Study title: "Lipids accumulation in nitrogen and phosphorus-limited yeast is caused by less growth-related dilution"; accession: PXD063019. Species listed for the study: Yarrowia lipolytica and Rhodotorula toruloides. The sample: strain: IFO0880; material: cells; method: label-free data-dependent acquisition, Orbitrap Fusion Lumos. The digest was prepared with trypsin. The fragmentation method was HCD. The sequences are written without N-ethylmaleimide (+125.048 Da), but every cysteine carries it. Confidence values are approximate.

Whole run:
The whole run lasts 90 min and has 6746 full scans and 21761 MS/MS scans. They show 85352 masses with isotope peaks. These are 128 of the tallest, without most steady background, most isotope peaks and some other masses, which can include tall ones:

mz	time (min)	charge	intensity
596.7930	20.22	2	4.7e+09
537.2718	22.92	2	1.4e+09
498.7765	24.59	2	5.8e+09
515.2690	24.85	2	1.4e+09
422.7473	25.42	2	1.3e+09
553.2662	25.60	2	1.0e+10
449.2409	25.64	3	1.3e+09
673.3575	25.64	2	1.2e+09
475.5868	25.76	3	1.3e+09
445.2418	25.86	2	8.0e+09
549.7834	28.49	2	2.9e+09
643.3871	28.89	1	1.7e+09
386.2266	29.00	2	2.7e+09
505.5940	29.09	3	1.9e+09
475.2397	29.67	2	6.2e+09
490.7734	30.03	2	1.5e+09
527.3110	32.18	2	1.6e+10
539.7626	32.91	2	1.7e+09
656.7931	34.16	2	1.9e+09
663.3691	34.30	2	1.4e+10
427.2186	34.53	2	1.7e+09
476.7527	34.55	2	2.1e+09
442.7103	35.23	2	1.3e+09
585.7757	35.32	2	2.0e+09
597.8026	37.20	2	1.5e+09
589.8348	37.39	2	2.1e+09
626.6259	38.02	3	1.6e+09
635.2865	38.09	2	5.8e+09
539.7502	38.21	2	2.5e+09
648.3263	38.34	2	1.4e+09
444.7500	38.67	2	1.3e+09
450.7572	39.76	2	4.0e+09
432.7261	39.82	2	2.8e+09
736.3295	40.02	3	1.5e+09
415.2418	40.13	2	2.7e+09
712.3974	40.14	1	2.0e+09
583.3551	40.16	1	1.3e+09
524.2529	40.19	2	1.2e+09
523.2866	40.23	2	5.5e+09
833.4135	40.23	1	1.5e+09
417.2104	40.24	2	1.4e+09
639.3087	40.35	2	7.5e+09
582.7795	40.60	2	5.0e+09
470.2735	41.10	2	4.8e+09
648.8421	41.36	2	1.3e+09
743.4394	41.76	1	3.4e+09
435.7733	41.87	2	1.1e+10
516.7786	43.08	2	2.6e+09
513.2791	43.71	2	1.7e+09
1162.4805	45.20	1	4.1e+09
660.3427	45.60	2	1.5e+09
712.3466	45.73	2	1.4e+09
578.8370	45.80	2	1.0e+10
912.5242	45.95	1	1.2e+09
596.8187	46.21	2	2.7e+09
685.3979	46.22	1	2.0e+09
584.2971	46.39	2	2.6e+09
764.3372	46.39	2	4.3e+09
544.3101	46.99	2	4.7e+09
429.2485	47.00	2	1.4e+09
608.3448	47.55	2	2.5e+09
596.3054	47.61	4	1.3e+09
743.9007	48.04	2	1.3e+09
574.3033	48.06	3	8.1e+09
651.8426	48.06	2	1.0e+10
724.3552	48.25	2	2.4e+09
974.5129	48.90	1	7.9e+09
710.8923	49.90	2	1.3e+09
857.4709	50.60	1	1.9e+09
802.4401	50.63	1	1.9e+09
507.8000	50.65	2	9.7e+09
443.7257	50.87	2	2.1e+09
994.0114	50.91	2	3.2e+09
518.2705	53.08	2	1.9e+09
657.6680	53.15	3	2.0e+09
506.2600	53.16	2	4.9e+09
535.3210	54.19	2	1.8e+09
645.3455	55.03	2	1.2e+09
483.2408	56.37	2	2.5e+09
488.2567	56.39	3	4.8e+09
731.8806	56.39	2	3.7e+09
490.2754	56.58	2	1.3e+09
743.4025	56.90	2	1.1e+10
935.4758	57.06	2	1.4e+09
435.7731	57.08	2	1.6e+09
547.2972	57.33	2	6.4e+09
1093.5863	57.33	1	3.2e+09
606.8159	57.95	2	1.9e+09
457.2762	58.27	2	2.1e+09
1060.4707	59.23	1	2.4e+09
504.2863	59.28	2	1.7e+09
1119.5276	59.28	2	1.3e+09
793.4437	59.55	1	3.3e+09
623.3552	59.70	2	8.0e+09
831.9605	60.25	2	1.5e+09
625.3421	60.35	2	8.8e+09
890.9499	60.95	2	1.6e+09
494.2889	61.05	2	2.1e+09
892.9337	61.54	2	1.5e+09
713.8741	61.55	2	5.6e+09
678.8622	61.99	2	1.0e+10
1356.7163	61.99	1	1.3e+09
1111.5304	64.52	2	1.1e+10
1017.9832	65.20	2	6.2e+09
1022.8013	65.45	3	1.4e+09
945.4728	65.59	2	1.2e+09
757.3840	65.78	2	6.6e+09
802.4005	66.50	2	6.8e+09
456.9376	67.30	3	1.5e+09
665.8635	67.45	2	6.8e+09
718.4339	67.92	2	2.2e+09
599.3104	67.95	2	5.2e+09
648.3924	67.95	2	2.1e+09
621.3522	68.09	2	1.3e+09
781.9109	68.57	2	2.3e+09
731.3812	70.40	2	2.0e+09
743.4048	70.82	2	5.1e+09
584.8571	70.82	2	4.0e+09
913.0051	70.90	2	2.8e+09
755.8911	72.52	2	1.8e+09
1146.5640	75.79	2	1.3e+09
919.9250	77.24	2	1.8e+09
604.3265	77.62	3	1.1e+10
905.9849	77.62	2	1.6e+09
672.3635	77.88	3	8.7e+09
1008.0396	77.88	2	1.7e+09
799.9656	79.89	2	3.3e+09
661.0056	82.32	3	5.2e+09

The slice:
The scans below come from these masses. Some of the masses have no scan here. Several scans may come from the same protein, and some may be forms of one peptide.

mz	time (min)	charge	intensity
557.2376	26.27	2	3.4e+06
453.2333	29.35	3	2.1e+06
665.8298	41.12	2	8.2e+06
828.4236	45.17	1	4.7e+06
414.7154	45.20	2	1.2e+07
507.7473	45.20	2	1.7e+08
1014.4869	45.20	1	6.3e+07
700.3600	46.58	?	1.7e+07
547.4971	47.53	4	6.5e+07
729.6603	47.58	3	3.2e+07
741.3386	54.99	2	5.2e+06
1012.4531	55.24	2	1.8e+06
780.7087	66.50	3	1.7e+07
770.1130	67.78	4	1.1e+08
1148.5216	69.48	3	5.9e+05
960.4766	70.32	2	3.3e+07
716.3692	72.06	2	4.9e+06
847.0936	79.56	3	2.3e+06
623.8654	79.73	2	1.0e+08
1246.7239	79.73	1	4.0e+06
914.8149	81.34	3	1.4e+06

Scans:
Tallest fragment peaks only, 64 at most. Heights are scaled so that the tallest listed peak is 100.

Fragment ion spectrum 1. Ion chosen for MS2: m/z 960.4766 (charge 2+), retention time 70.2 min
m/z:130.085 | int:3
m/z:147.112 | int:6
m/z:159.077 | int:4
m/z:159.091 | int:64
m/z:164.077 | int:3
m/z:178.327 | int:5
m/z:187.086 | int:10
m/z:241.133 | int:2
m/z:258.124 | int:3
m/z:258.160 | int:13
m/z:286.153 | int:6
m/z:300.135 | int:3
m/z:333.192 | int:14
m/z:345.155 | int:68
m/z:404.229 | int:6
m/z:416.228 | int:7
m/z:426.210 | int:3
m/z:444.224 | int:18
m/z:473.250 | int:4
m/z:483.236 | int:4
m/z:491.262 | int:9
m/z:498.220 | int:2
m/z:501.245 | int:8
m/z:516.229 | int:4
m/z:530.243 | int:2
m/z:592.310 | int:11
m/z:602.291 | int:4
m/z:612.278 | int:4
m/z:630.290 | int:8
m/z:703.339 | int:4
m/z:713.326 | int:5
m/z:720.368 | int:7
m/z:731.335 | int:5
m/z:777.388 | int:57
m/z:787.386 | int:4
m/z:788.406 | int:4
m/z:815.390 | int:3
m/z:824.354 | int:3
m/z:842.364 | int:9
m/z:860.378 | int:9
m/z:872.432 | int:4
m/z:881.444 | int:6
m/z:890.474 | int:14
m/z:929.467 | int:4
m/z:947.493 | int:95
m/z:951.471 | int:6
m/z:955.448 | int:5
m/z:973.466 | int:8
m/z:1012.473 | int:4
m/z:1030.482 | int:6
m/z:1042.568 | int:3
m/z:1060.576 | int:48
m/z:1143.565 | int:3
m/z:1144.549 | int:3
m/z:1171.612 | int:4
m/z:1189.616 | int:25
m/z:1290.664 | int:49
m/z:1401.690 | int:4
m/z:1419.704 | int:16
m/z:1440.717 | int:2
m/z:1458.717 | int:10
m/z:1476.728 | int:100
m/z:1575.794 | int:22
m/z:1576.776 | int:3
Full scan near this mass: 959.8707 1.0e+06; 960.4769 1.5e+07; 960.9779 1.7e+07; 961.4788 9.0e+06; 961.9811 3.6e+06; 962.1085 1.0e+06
Peptide: SAWVGETEIGIGQTSAWK
Match probability: 99%
Other candidates: none close
Annotated peaks: 130.085 is y1-NH3, 147.112 is y1, 159.077 is b2, 159.091 is imm W, 258.124 is int. AW, 258.160 is int. WV-CO, 286.153 is int. WV, 333.192 is y2, 345.155 is b3, 404.229 is y3, 416.228 is a4, 426.210 is b4-H2O, 444.224 is b4, 473.250 is y4-H2O, 483.236 is b5-H2O, 491.262 is y4, 501.245 is b5, 592.310 is y5, 602.291 is a6, 612.278 is b6-H2O, 630.290 is b6, 703.339 is y6-NH3, 713.326 is b7-H2O, 720.368 is y6, 731.335 is b7, 777.388 is y7, 788.406 is y15^2, 842.364 is b8-H2O, 860.378 is b8, 872.432 is y16-H2O^2, 881.444 is y16^2, 890.474 is y8, 947.493 is y9, 951.471 is prec-H2O^2, 955.448 is b9-H2O, 973.466 is b9, 1012.473 is b10-H2O, 1030.482 is b10, 1042.568 is y10-H2O, 1060.576 is y10, 1143.565 is b11, 1171.612 is y11-H2O, 1189.616 is y11, 1290.664 is y12, 1401.690 is y13-H2O, 1419.704 is y13, 1458.717 is y14-H2O, 1476.728 is y14, 1575.794 is y15

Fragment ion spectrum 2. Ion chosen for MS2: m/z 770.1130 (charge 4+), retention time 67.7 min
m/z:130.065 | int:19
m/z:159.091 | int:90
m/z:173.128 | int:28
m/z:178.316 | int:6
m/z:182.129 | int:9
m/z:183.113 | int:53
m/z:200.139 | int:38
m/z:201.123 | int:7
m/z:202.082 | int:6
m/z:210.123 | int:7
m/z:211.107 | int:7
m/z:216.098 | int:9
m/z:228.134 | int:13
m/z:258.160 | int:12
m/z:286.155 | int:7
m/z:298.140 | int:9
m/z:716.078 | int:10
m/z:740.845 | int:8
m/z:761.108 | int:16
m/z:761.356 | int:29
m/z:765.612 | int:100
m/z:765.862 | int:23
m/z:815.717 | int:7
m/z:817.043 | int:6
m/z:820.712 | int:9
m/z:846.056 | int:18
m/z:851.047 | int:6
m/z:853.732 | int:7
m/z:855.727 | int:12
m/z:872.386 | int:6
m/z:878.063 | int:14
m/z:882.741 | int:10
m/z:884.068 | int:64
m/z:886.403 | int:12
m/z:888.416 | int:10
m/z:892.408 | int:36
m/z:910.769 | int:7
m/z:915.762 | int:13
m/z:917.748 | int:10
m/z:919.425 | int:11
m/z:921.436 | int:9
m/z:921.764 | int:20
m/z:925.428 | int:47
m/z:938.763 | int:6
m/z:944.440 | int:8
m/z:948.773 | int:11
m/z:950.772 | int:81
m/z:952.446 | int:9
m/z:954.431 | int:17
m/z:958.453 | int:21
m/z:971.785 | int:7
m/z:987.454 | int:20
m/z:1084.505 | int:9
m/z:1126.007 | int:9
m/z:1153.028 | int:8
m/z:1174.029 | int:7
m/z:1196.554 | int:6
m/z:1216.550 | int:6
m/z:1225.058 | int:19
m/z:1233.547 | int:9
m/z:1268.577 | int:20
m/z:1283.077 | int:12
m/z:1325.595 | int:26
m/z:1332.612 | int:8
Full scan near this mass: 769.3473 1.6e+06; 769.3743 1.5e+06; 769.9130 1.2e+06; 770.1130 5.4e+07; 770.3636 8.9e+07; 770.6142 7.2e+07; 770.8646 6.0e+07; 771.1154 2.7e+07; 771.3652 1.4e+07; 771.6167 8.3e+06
Peptide: unknown

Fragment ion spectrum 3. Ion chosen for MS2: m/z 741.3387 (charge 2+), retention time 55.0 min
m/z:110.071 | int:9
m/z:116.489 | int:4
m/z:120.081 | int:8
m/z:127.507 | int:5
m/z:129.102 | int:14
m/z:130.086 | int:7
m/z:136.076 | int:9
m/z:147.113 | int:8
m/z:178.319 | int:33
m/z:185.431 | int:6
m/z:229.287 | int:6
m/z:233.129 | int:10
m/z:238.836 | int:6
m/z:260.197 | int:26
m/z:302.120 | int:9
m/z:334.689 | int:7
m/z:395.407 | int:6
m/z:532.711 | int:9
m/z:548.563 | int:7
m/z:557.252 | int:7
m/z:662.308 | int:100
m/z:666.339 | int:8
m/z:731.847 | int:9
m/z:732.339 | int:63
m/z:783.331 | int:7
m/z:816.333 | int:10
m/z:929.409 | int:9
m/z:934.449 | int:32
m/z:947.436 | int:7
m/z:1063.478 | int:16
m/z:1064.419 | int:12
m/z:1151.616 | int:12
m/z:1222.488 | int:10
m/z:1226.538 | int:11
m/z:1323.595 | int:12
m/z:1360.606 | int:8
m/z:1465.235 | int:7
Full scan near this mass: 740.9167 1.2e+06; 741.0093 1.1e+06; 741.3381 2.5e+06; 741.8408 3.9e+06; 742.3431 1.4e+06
Peptide: GTPYEHMYQDLK
Match probability: 99%
Other candidates: none close
Annotated peaks: 110.071 is imm H, 129.102 is y1-H2O, 130.086 is y1-NH3, 136.076 is imm Y, 147.113 is y1, 260.197 is y2, 662.308 is y10^2, 666.339 is y5, 732.339 is prec-H2O^2, 816.333 is b7, 934.449 is y7, 1063.478 is y8, 1222.488 is b10, 1226.538 is y9, 1323.595 is y10

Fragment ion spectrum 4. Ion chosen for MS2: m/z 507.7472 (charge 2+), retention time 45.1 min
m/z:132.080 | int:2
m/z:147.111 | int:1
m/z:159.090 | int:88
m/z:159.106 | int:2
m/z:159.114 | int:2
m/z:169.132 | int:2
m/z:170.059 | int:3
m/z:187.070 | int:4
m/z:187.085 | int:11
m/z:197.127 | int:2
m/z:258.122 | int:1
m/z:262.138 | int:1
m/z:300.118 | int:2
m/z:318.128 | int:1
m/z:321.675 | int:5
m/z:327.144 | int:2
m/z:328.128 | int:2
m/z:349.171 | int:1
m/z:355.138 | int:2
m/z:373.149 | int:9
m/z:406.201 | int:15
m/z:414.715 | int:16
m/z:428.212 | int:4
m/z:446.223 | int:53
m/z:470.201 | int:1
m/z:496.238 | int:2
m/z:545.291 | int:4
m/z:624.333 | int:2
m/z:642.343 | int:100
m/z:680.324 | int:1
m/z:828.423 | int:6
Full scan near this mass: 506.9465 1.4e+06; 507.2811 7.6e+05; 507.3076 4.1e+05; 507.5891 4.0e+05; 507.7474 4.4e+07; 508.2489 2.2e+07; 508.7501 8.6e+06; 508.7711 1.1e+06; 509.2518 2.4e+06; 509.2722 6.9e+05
Peptide: DAWPVPSDK
Match probability: 99%
Other candidates: none close
Annotated peaks: 147.111 is y1, 159.090 is imm W, 169.132 is int. PV-CO, 187.070 is b2, 197.127 is int. PV, 258.122 is int. AW, 262.138 is y2, 300.118 is int. PSD, 321.675 is y6^2, 349.171 is y3, 355.138 is b3-H2O, 373.149 is b3, 406.201 is y7-NH3^2, 414.715 is y7^2, 428.212 is y4-H2O, 446.223 is y4, 470.201 is b4, 496.238 is int. PVPSD, 545.291 is y5, 624.333 is y6-H2O, 642.343 is y6, 828.423 is y7

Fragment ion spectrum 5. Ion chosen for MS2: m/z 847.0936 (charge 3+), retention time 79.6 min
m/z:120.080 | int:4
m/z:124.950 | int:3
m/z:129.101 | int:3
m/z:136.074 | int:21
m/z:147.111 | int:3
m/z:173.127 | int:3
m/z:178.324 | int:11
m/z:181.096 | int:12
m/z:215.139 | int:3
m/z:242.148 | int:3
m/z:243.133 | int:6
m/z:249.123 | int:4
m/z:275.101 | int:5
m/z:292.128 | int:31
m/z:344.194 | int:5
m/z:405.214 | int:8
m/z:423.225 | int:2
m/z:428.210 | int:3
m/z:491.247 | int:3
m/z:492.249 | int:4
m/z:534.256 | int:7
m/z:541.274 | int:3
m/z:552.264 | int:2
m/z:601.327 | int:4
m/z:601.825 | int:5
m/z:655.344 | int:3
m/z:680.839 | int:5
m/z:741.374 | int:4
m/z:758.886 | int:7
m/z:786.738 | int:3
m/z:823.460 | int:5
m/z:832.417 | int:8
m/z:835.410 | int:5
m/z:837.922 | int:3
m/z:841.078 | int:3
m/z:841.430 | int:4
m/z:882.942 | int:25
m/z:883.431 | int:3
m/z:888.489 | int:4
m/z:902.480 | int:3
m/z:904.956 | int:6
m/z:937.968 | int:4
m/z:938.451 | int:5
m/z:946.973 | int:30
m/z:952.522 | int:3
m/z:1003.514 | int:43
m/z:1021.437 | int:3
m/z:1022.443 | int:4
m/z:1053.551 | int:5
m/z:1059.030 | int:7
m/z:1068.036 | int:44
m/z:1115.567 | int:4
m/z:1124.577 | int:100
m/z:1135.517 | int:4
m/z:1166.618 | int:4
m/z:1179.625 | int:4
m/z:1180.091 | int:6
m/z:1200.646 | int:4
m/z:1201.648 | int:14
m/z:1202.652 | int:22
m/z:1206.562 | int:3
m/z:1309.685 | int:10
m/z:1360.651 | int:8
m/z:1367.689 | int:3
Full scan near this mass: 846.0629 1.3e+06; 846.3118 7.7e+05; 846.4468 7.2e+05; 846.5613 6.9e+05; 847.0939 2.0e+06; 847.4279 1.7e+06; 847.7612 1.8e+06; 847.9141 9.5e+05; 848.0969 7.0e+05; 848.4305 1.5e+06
Peptide: YQLELQTFRPPGVETVEEFEK
Match probability: 99%
Other candidates: none close
Annotated peaks: 120.080 is imm F, 129.101 is y1-H2O, 136.074 is imm Y, 147.111 is y1, 215.139 is int. LE-CO, 242.148 is int. QL, 243.133 is int. LE, 249.123 is int. TF, 275.101 is b2-NH3, 292.128 is b2, 405.214 is b3, 423.225 is y3, 534.256 is b4, 552.264 is y4, 680.839 is y12^2, 758.886 is y13^2, 832.417 is y14^2, 841.430 is prec-NH3^3, 882.942 is y15^2, 937.968 is y16-H2O^2, 938.451 is y16-NH3^2, 946.973 is y16^2, 1003.514 is y17^2, 1059.030 is b18^2, 1068.036 is y18^2, 1115.567 is y19-H2O^2, 1124.577 is y19^2, 1179.625 is b9, 1180.091 is y20-NH3^2, 1360.651 is y12

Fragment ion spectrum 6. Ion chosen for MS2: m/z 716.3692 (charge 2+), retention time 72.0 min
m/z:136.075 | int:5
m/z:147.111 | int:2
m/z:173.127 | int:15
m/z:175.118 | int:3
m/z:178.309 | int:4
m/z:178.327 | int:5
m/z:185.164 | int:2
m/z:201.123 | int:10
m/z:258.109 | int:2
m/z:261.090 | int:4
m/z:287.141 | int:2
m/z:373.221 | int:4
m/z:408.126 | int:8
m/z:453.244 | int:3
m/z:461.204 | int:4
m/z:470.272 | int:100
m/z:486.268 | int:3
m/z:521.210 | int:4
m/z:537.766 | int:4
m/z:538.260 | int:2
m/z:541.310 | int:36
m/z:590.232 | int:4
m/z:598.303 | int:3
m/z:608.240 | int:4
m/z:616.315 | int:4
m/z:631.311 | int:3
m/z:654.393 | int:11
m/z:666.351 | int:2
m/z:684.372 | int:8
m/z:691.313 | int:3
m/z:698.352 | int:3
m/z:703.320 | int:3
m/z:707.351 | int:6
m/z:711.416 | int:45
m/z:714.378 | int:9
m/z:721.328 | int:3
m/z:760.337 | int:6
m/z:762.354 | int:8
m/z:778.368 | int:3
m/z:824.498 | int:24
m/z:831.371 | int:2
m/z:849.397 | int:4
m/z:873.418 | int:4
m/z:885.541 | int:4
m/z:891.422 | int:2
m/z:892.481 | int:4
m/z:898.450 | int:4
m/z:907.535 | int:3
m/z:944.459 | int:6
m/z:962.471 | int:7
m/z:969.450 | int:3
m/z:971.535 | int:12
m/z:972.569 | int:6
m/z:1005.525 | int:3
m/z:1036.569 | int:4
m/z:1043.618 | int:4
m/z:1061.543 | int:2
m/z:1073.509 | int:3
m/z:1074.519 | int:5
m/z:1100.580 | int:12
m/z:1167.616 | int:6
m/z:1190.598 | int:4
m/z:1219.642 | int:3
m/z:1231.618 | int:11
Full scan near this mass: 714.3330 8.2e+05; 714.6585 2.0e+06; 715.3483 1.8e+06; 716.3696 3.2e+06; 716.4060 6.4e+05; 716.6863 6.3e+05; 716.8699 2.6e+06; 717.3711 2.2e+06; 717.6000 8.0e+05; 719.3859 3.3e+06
Peptide: SIMEM[Oxidation]LGLAPPTR
Match probability: 99%
Other candidates: none close
Annotated peaks: 173.127 is a2, 175.118 is y1, 201.123 is b2, 261.090 is int. ME, 373.221 is y3, 408.126 is int. MEM[Oxidation], 453.244 is y4-NH3, 461.204 is b4, 470.272 is y4, 486.268 is y9^2, 521.210 is int. IMEM[Oxidation], 541.310 is y5, 590.232 is b5-H2O, 608.240 is b5, 616.315 is y11^2, 654.393 is y6, 684.372 is prec-CH4SO^2, 703.320 is b6-H2O, 707.351 is prec-H2O^2, 711.416 is y7, 721.328 is b6, 760.337 is b7-H2O, 824.498 is y8, 873.418 is b8-H2O, 891.422 is b8, 907.535 is y9-CH4SO, 944.459 is b9-H2O, 962.471 is b9, 971.535 is y9, 1100.580 is y10, 1167.616 is y11-CH4SO, 1231.618 is y11

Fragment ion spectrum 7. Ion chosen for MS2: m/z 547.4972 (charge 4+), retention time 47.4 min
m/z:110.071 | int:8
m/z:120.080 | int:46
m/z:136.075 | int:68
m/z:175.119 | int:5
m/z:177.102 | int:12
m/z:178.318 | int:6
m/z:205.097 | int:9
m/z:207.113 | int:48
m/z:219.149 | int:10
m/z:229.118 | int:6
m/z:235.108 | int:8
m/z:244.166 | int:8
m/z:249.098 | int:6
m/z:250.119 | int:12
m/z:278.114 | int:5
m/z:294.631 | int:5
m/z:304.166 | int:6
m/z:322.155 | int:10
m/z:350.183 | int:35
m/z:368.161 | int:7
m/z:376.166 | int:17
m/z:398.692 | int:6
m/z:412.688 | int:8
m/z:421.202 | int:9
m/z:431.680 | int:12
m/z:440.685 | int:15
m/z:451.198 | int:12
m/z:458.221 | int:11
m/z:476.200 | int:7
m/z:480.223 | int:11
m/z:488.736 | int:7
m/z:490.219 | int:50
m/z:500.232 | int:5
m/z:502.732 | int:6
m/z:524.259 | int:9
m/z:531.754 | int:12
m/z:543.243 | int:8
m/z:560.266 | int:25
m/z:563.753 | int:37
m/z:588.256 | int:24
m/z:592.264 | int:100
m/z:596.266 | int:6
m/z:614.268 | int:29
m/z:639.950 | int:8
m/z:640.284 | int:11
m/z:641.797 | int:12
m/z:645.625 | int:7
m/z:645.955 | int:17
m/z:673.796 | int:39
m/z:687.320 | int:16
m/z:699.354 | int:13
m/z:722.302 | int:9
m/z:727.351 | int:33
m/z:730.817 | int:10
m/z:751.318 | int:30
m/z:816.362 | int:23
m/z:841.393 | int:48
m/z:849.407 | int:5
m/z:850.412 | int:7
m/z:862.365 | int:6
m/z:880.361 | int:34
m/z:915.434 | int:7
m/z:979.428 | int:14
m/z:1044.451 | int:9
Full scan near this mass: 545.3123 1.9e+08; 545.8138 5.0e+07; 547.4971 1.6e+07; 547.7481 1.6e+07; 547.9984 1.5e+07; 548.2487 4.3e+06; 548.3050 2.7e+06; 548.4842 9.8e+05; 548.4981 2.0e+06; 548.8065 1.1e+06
Peptide: SFQHGGINYGFVEYHEM[Oxidation]R
Match probability: 99%
Other candidates: none close
Annotated peaks: 110.071 is imm H, 120.080 is imm F, 136.075 is imm Y, 175.119 is y1, 177.102 is int. GF-CO, 205.097 is int. GF, 207.113 is a2, 229.118 is int. VE, 235.108 is b2, 250.119 is int. NY-CO, 278.114 is int. NY, 294.631 is y4^2, 304.166 is int. GFV, 322.155 is y2, 368.161 is int. YGF, 376.166 is y5^2, 412.688 is b8-NH3^2, 421.202 is b8^2, 431.680 is y6-H2O^2, 440.685 is y6^2, 451.198 is y3, 458.221 is y7-CH4SO^2, 490.219 is y7^2, 502.732 is b9^2, 524.259 is y4-CH4SO, 531.754 is y8-CH4SO^2, 543.243 is prec-NH3^4, 560.266 is y9-CH4SO^2, 563.753 is y8^2, 588.256 is y4, 592.264 is y9^2, 614.268 is b6, 641.797 is y10-CH4SO^2, 673.796 is y10^2, 687.320 is y5-CH4SO, 699.354 is a7, 722.302 is y11-NH3^2, 727.351 is b7, 730.817 is y11^2, 751.318 is y5, 816.362 is y6-CH4SO, 841.393 is b8, 880.361 is y6, 915.434 is y7-CH4SO, 979.428 is y7, 1044.451 is b10-NH3

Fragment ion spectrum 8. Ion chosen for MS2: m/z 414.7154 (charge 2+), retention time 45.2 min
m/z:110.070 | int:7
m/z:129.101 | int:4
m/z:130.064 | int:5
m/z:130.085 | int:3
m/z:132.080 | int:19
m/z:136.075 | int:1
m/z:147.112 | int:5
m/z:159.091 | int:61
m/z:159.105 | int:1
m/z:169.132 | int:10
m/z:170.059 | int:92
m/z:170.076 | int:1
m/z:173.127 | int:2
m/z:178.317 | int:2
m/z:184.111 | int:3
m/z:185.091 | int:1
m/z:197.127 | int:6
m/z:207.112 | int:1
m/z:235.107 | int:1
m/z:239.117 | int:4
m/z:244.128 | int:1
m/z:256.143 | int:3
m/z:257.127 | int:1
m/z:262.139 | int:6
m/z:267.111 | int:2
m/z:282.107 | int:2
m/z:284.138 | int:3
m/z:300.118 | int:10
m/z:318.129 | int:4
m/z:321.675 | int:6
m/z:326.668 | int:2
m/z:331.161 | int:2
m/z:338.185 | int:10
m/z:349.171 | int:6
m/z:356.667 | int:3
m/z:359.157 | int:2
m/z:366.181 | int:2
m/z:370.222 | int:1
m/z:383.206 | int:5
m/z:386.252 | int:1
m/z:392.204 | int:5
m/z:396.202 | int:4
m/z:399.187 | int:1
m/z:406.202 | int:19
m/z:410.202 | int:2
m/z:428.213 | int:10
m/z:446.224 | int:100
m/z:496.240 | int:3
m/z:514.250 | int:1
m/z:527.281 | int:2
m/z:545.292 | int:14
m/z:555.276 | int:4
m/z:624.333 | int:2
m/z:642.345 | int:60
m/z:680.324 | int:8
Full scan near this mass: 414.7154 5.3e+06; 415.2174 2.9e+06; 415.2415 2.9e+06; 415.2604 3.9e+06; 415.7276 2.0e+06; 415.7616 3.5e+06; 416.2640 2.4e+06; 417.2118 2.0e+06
Compared with scan 4, the neutral mass is about 186.06 Da lighter. The two peak together, so the shorter may have broken off the longer in the ion source. Recurring here: scan 4's y1, y2, y3, y4, y5, y6 and y6^2. Shifted by that mass: that scan's b4 to 284.138 (b2 here).
Peptide: WPVPSDK
Match probability: 99%
Other candidates: none close
Annotated peaks: 129.101 is y1-H2O, 130.085 is y1-NH3, 147.112 is y1, 159.091 is imm W, 169.132 is int. PV-CO, 185.091 is int. PS, 197.127 is int. PV, 244.128 is y2-H2O, 256.143 is a2, 262.139 is y2, 282.107 is int. PSD-H2O, 284.138 is b2, 300.118 is int. PSD, 321.675 is y6^2, 331.161 is y3-H2O, 349.171 is y3, 383.206 is b3, 399.187 is int. VPSD, 406.202 is prec-NH3^2, 428.213 is y4-H2O, 446.224 is y4, 496.240 is int. PVPSD, 527.281 is y5-H2O, 545.292 is y5, 624.333 is y6-H2O, 642.345 is y6

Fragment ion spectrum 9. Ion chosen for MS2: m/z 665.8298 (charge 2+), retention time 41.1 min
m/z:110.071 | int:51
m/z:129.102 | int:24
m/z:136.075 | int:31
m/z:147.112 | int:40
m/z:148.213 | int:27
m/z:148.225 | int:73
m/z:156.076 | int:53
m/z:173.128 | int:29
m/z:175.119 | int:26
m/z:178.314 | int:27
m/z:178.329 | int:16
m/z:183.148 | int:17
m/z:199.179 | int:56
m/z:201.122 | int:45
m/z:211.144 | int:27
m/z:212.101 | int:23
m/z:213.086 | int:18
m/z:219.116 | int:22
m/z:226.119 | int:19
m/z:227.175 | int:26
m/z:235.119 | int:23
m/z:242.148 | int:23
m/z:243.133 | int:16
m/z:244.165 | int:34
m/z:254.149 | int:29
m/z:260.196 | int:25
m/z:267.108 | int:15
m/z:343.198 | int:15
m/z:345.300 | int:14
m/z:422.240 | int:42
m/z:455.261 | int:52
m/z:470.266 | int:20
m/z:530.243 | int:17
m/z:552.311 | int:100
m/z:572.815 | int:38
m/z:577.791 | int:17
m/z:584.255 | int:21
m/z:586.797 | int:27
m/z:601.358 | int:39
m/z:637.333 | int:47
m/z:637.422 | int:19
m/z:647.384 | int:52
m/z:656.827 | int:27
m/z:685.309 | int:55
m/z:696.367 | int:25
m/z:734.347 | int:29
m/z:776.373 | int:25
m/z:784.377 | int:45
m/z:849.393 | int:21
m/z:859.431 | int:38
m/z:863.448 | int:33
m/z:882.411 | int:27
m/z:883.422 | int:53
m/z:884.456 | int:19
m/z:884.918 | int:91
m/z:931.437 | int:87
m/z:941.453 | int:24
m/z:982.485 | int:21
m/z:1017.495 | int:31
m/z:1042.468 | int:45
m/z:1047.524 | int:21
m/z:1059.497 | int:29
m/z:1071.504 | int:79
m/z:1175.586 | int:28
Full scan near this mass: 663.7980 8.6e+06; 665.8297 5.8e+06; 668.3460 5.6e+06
Peptide: GTIQFVTHYQH
Match probability: 99%
Other candidates: none close
Annotated peaks: 110.071 is imm H, 136.075 is imm Y, 156.076 is y1, 244.165 is a3, 254.149 is b3-H2O, 267.108 is y2-NH3, 343.198 is int. TIQ, 577.791 is y9-H2O^2, 584.255 is y4, 586.797 is y9^2, 656.827 is prec-H2O^2, 685.309 is y5, 784.377 is y6, 884.456 is b8, 931.437 is y7, 1042.468 is y8-NH3, 1047.524 is b9, 1059.497 is y8, 1175.586 is b10

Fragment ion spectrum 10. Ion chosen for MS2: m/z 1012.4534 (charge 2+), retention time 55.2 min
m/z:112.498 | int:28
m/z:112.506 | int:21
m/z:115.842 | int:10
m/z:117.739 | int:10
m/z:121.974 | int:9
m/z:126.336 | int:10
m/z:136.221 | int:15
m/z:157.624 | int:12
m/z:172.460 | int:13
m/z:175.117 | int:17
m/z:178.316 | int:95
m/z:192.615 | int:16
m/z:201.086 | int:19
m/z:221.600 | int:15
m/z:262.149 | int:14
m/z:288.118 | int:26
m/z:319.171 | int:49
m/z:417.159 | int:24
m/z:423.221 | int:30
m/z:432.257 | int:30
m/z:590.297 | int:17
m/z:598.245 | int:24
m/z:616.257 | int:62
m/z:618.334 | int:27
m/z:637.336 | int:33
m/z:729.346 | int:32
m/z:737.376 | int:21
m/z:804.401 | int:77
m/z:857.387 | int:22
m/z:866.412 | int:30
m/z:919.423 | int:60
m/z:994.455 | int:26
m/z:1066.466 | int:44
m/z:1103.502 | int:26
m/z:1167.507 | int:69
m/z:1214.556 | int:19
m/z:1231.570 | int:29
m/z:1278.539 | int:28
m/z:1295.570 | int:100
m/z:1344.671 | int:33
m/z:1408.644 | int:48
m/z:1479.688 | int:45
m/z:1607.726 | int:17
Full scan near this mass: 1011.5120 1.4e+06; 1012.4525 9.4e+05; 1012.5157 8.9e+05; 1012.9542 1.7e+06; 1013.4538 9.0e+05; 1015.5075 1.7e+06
Peptide: TDAEQAIQTM[Oxidation]N[Deamidated]GEWLGSR
Match probability: 99%
Other candidates: none close
Annotated peaks: 175.117 is y1, 201.086 is int. AE, 262.149 is y2, 288.118 is b3, 319.171 is y3, 417.159 is b4, 432.257 is y4, 598.245 is b6-H2O, 616.257 is b6, 618.334 is y5, 729.346 is b7, 804.401 is y7, 857.387 is b8, 919.423 is y8, 1066.466 is y9, 1103.502 is y10-CH4SO, 1167.507 is y10, 1231.570 is y11-CH4SO, 1278.539 is y11-NH3, 1295.570 is y11, 1408.644 is y12, 1479.688 is y13, 1607.726 is y14

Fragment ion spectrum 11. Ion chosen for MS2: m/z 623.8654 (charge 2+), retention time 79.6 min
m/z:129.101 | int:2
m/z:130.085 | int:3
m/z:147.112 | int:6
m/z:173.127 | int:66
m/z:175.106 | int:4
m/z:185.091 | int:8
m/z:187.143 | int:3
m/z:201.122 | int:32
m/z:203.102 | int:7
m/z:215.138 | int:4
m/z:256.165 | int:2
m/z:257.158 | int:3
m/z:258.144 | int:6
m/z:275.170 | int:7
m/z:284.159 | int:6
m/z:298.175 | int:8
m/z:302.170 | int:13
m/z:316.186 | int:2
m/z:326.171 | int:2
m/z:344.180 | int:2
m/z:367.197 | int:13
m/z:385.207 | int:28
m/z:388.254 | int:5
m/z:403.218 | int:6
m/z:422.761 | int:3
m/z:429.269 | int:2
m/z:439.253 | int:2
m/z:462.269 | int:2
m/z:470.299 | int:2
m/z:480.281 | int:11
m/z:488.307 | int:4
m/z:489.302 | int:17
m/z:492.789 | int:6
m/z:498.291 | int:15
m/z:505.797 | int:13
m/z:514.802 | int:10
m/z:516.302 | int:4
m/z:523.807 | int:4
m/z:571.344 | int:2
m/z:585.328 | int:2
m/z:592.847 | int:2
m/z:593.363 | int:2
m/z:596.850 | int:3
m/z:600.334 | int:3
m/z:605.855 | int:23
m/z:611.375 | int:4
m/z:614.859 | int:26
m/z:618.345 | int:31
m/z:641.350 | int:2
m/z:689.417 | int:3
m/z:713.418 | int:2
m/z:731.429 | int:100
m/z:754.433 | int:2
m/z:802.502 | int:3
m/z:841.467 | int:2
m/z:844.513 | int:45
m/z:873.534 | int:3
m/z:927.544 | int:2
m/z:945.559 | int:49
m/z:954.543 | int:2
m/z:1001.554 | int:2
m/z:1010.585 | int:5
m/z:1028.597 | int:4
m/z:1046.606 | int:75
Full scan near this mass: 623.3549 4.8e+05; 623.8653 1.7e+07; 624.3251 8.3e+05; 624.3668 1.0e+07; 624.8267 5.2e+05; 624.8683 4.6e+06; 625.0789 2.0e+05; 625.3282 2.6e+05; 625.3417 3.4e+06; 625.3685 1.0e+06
Peptide: SLTTILETLQK
Match probability: 99%
Other candidates: none close
Annotated peaks: 129.101 is y1-H2O, 130.085 is y1-NH3, 147.112 is y1, 173.127 is a2, 175.106 is int. TT-CO, 185.091 is int. TT-H2O, 187.143 is int. LT-CO, 201.122 is b2, 203.102 is int. TT, 215.138 is int. LT, 258.144 is y2-NH3, 275.170 is y2, 284.159 is b3-H2O, 298.175 is int. LTT-H2O, 302.170 is b3, 316.186 is int. LTT, 326.171 is int. LET-H2O, 344.180 is int. LET, 385.207 is b4-H2O, 388.254 is y3, 403.218 is b4, 422.761 is y7^2, 429.269 is int. LTTI, 488.307 is a5, 489.302 is y4, 498.291 is b5-H2O, 514.802 is y9-H2O^2, 516.302 is b5, 523.807 is y9^2, 571.344 is y10-H2O^2, 600.334 is y5-H2O, 611.375 is b6-H2O, 614.859 is prec-H2O^2, 618.345 is y5, 713.418 is y6-H2O, 731.429 is y6, 841.467 is b8-H2O, 844.513 is y7, 927.544 is y8-H2O, 945.559 is y8, 954.543 is b9-H2O, 1028.597 is y9-H2O, 1046.606 is y9

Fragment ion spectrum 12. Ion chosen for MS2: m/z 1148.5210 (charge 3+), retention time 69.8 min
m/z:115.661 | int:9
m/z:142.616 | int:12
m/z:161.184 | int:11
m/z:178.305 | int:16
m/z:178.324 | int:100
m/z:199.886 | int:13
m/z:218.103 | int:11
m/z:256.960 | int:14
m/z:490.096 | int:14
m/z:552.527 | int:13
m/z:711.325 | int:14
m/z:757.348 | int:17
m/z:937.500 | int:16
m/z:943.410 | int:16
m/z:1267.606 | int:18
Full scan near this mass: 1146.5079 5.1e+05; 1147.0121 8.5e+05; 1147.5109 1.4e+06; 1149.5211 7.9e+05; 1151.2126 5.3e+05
Peptide: ARGDEEVGESSVDLSQETDATSQDLGASFSDLK
Match probability: 60%
Other candidates: none close
Annotated peaks: 757.348 is b7, 937.500 is y9, 943.410 is b9, 1267.606 is y12

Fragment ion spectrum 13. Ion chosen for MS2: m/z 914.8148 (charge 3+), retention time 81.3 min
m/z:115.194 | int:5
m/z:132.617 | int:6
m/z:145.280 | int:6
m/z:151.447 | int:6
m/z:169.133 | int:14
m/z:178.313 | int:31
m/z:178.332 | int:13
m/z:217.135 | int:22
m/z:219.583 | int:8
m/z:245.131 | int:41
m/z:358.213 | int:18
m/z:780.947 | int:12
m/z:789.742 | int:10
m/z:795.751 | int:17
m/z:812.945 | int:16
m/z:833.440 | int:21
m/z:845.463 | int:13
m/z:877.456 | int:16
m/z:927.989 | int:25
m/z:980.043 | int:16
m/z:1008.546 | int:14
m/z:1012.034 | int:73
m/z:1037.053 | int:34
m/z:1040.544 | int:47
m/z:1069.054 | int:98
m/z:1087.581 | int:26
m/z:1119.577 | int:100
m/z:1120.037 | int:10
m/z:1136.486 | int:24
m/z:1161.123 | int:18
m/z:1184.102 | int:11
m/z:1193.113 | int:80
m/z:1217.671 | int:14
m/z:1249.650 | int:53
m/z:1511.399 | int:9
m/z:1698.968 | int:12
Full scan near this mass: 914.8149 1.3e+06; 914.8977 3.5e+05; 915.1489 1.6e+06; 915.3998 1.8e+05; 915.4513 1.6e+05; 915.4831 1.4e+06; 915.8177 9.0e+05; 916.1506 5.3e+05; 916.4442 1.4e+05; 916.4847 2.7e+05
Peptide: IMLFTGGPATEGPGM[Oxidation]VVGVELREPIR
Match probability: 90%
Other candidates: none close
Annotated peaks: 217.135 is a2, 245.131 is b2, 358.213 is b3, 780.947 is y15-CH4SO^2, 812.945 is y15^2, 833.440 is y24^3, 927.989 is y17^2, 1008.546 is y20-CH4SO^2, 1012.034 is y19^2, 1037.053 is y21-CH4SO^2, 1040.544 is y20^2, 1069.054 is y21^2, 1087.581 is y22-CH4SO^2, 1119.577 is y22^2, 1184.102 is y23-H2O^2, 1193.113 is y23^2, 1249.650 is y24^2

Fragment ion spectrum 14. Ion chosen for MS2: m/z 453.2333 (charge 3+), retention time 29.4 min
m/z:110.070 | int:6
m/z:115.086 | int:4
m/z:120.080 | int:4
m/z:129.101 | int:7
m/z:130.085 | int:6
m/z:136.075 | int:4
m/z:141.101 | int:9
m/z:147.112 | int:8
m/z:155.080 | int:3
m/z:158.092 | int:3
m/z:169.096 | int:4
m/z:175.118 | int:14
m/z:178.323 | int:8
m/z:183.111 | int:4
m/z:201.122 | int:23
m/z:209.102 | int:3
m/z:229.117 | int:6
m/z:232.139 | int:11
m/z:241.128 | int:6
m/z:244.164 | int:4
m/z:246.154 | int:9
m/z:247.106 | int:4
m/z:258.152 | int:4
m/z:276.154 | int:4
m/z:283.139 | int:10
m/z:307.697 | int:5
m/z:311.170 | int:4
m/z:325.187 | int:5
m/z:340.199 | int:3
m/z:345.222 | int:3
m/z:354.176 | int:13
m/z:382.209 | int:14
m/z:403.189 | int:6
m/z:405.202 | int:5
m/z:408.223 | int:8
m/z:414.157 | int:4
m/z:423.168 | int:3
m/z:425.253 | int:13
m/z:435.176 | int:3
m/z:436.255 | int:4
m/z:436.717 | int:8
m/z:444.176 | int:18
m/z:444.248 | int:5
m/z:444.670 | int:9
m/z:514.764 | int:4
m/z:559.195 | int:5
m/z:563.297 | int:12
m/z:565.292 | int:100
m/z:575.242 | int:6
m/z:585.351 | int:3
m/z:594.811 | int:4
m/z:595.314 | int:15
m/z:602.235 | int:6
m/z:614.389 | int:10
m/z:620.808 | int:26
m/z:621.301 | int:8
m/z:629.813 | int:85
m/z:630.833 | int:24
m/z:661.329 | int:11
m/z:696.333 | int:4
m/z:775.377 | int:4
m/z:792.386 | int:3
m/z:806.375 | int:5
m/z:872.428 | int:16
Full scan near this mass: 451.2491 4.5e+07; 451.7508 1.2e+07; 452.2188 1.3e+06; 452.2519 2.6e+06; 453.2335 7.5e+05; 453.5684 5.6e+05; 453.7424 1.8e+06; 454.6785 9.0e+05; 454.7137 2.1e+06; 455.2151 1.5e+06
Peptide: VETRPPDSMVAR
Match probability: 99%
Other candidates: none close
Annotated peaks: 158.092 is y1-NH3, 175.118 is y1, 201.122 is a2, 229.117 is b2, 246.154 is y2, 345.222 is y3, 436.717 is y8^2, 514.764 is y9^2, 563.297 is y5, 565.292 is y10^2, 620.808 is y11-H2O^2, 621.301 is y11-NH3^2, 629.813 is y11^2, 775.377 is y7, 872.428 is y8

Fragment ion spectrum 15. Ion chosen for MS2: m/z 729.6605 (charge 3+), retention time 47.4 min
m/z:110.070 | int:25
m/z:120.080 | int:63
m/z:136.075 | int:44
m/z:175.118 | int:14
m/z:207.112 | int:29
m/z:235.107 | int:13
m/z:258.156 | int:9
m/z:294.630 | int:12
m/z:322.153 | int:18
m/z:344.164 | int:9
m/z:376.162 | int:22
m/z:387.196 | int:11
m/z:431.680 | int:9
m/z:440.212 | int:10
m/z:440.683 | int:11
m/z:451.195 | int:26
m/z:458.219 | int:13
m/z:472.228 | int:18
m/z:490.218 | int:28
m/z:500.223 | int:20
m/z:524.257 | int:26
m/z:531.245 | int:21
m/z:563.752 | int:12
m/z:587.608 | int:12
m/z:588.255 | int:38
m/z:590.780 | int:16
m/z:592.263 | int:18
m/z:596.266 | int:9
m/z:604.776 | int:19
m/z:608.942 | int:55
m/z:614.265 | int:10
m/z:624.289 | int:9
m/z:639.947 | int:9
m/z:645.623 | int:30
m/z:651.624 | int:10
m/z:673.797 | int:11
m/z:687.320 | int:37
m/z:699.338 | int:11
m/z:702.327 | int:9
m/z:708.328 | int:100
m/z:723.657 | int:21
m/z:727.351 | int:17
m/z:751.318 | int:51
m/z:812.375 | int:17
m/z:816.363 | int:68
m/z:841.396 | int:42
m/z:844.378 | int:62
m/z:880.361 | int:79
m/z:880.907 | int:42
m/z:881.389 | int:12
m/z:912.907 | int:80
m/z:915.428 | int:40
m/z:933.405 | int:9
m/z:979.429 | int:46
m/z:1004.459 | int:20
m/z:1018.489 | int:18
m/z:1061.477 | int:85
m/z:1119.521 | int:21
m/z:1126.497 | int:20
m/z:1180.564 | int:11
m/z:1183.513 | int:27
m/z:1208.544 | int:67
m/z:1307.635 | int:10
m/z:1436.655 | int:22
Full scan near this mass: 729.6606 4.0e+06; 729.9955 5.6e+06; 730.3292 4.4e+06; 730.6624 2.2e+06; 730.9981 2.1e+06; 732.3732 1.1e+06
Same neutral mass as scan 7, in a different charge state and at about the same time. The peaks in common include scan 7's y5^2, y6, y6^2, y7, y7^2, y8^2, y9^2 and y10^2.
Peptide: SFQHGGINYGFVEYHEM[Oxidation]R
Match probability: 99%
Other candidates: none close
Annotated peaks: 110.070 is imm H, 120.080 is imm F, 136.075 is imm Y, 175.118 is y1, 207.112 is a2, 235.107 is b2, 258.156 is y2-CH4SO, 294.630 is y4^2, 322.153 is y2, 344.164 is y5-CH4SO^2, 376.162 is y5^2, 387.196 is y3-CH4SO, 431.680 is y6-H2O^2, 440.683 is y6^2, 451.195 is y3, 458.219 is y7-CH4SO^2, 472.228 is a4, 490.218 is y7^2, 500.223 is b4, 524.257 is y4-CH4SO, 531.245 is b10^2, 563.752 is y8^2, 588.255 is y4, 592.263 is y9^2, 604.776 is b11^2, 608.942 is y15^3, 614.265 is b6, 651.624 is y16^3, 673.797 is y10^2, 687.320 is y5-CH4SO, 708.328 is prec-CH4SO^3, 723.657 is prec-H2O^3, 727.351 is b7, 751.318 is y5, 812.375 is y14-CH4SO^2, 816.363 is y6-CH4SO, 841.396 is b8, 844.378 is y14^2, 880.361 is y6, 880.907 is y15-CH4SO^2, 912.907 is y15^2, 915.428 is y7-CH4SO, 933.405 is b16^2, 979.429 is y7, 1004.459 is b9, 1061.477 is b10, 1119.521 is y9-CH4SO, 1126.497 is y8, 1183.513 is y9, 1208.544 is b11, 1436.655 is b13

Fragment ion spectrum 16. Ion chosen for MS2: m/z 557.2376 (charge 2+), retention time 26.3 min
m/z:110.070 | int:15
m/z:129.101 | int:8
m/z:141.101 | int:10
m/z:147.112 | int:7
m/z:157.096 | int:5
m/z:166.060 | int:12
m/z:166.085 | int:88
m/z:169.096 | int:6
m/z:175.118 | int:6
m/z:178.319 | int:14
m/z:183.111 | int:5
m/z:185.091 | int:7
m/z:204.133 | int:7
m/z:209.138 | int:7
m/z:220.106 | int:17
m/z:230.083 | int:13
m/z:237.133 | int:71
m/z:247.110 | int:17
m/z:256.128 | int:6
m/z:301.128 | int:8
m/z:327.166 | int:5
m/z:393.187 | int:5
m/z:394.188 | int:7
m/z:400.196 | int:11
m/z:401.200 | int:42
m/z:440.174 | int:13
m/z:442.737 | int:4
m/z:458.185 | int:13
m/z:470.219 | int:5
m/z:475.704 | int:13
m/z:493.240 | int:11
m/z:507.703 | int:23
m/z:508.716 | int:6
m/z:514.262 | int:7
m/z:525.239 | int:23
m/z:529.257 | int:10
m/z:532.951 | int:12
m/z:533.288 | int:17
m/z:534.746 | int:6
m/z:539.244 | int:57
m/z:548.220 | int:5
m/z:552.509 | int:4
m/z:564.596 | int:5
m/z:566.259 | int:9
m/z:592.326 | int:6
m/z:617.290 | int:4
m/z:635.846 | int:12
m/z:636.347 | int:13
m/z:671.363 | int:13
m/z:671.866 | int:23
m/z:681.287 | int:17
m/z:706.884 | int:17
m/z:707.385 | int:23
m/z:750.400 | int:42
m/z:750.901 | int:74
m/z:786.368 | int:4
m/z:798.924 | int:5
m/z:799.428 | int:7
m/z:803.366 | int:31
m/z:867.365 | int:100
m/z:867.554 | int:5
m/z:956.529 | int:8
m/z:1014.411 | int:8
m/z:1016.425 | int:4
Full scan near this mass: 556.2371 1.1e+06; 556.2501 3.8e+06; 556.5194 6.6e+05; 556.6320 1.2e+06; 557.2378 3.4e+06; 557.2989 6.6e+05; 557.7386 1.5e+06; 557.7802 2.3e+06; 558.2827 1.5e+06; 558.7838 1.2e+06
Peptide: VM[Oxidation]WDM[Oxidation]NTGK
Match probability: 99%
Other candidates: none close
Annotated peaks: 129.101 is y1-H2O, 147.112 is y1, 183.111 is b2-CH4SO, 204.133 is y2, 247.110 is b2, 475.704 is y8-CH4SO^2, 507.703 is y8^2, 525.239 is prec-CH4SO^2, 548.220 is b4, 566.259 is y5, 617.290 is y6-CH4SO, 681.287 is y6, 803.366 is y7-CH4SO, 867.365 is y7, 1014.411 is y8

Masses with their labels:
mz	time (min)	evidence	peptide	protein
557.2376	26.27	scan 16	VM[Oxidation]WDM[Oxidation]NTGK	Polyadenylate-binding protein (A0A511KJB6)
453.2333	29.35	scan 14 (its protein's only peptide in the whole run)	VETRPPDSMVAR	RHTO0S01e14840g1_1 (A0A061ALB7) (rests on one peptide)
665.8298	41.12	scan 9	GTIQFVTHYQH	Protein transport protein SEC23 (A0A061B5L1)
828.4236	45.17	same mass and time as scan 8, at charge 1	WPVPSDK	Protein transport protein SEC23 (A0A061B5L1)
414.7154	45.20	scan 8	WPVPSDK	Protein transport protein SEC23 (A0A061B5L1)
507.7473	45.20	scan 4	DAWPVPSDK	Protein transport protein SEC23 (A0A061B5L1)
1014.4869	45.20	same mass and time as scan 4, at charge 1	DAWPVPSDK	Protein transport protein SEC23 (A0A061B5L1)
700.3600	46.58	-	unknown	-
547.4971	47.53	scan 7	SFQHGGINYGFVEYHEM[Oxidation]R	Polyadenylate-binding protein (A0A511KJB6)
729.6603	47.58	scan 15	SFQHGGINYGFVEYHEM[Oxidation]R	Polyadenylate-binding protein (A0A511KJB6)
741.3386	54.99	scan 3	GTPYEHMYQDLK	protein-serine/threonine phosphatase (A0A0K3CFC5)
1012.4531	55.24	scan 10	TDAEQAIQTM[Oxidation]N[Deamidated]GEWLGSR	Polyadenylate-binding protein (A0A511KJB6)
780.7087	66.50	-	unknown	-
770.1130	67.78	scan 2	unknown	-
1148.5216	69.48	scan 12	ARGDEEVGESSVDLSQETDATSQDLGASFSDLK (uncertain)	Putative Phosphoadenylyl-sulfate reductase Thioredoxin (A0A0K3CRW2), if the peptide is right
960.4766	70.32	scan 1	SAWVGETEIGIGQTSAWK	Protein transport protein SEC23 (A0A061B5L1)
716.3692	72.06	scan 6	SIMEM[Oxidation]LGLAPPTR	Protein transport protein SEC23 (A0A061B5L1)
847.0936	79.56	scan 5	YQLELQTFRPPGVETVEEFEK	Putative Phosphoadenylyl-sulfate reductase Thioredoxin (A0A0K3CRW2)
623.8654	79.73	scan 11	SLTTILETLQK	Protein transport protein SEC23 (A0A061B5L1)
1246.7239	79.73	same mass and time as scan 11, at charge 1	SLTTILETLQK	Protein transport protein SEC23 (A0A061B5L1)
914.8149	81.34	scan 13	IMLFTGGPATEGPGM[Oxidation]VVGVELREPIR	Protein transport protein SEC23 (A0A061B5L1)

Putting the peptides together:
- Scans 1, 4, 6, 8, 9, 11 and 13: 7 peptides of Protein transport protein SEC23 (RHTO0S_10e00320g, A0A061B5L1). These scans cover residues 199-211, 243-262, 290-315, 434-451 and 481-491 of its 768 residues.
- Scans 7, 10, 15 and 16: 3 peptides of Polyadenylate-binding protein (Rt10032_c11g4477, A0A511KJB6). These scans cover residues 64-81, 151-159 and 172-189 of its 406 residues.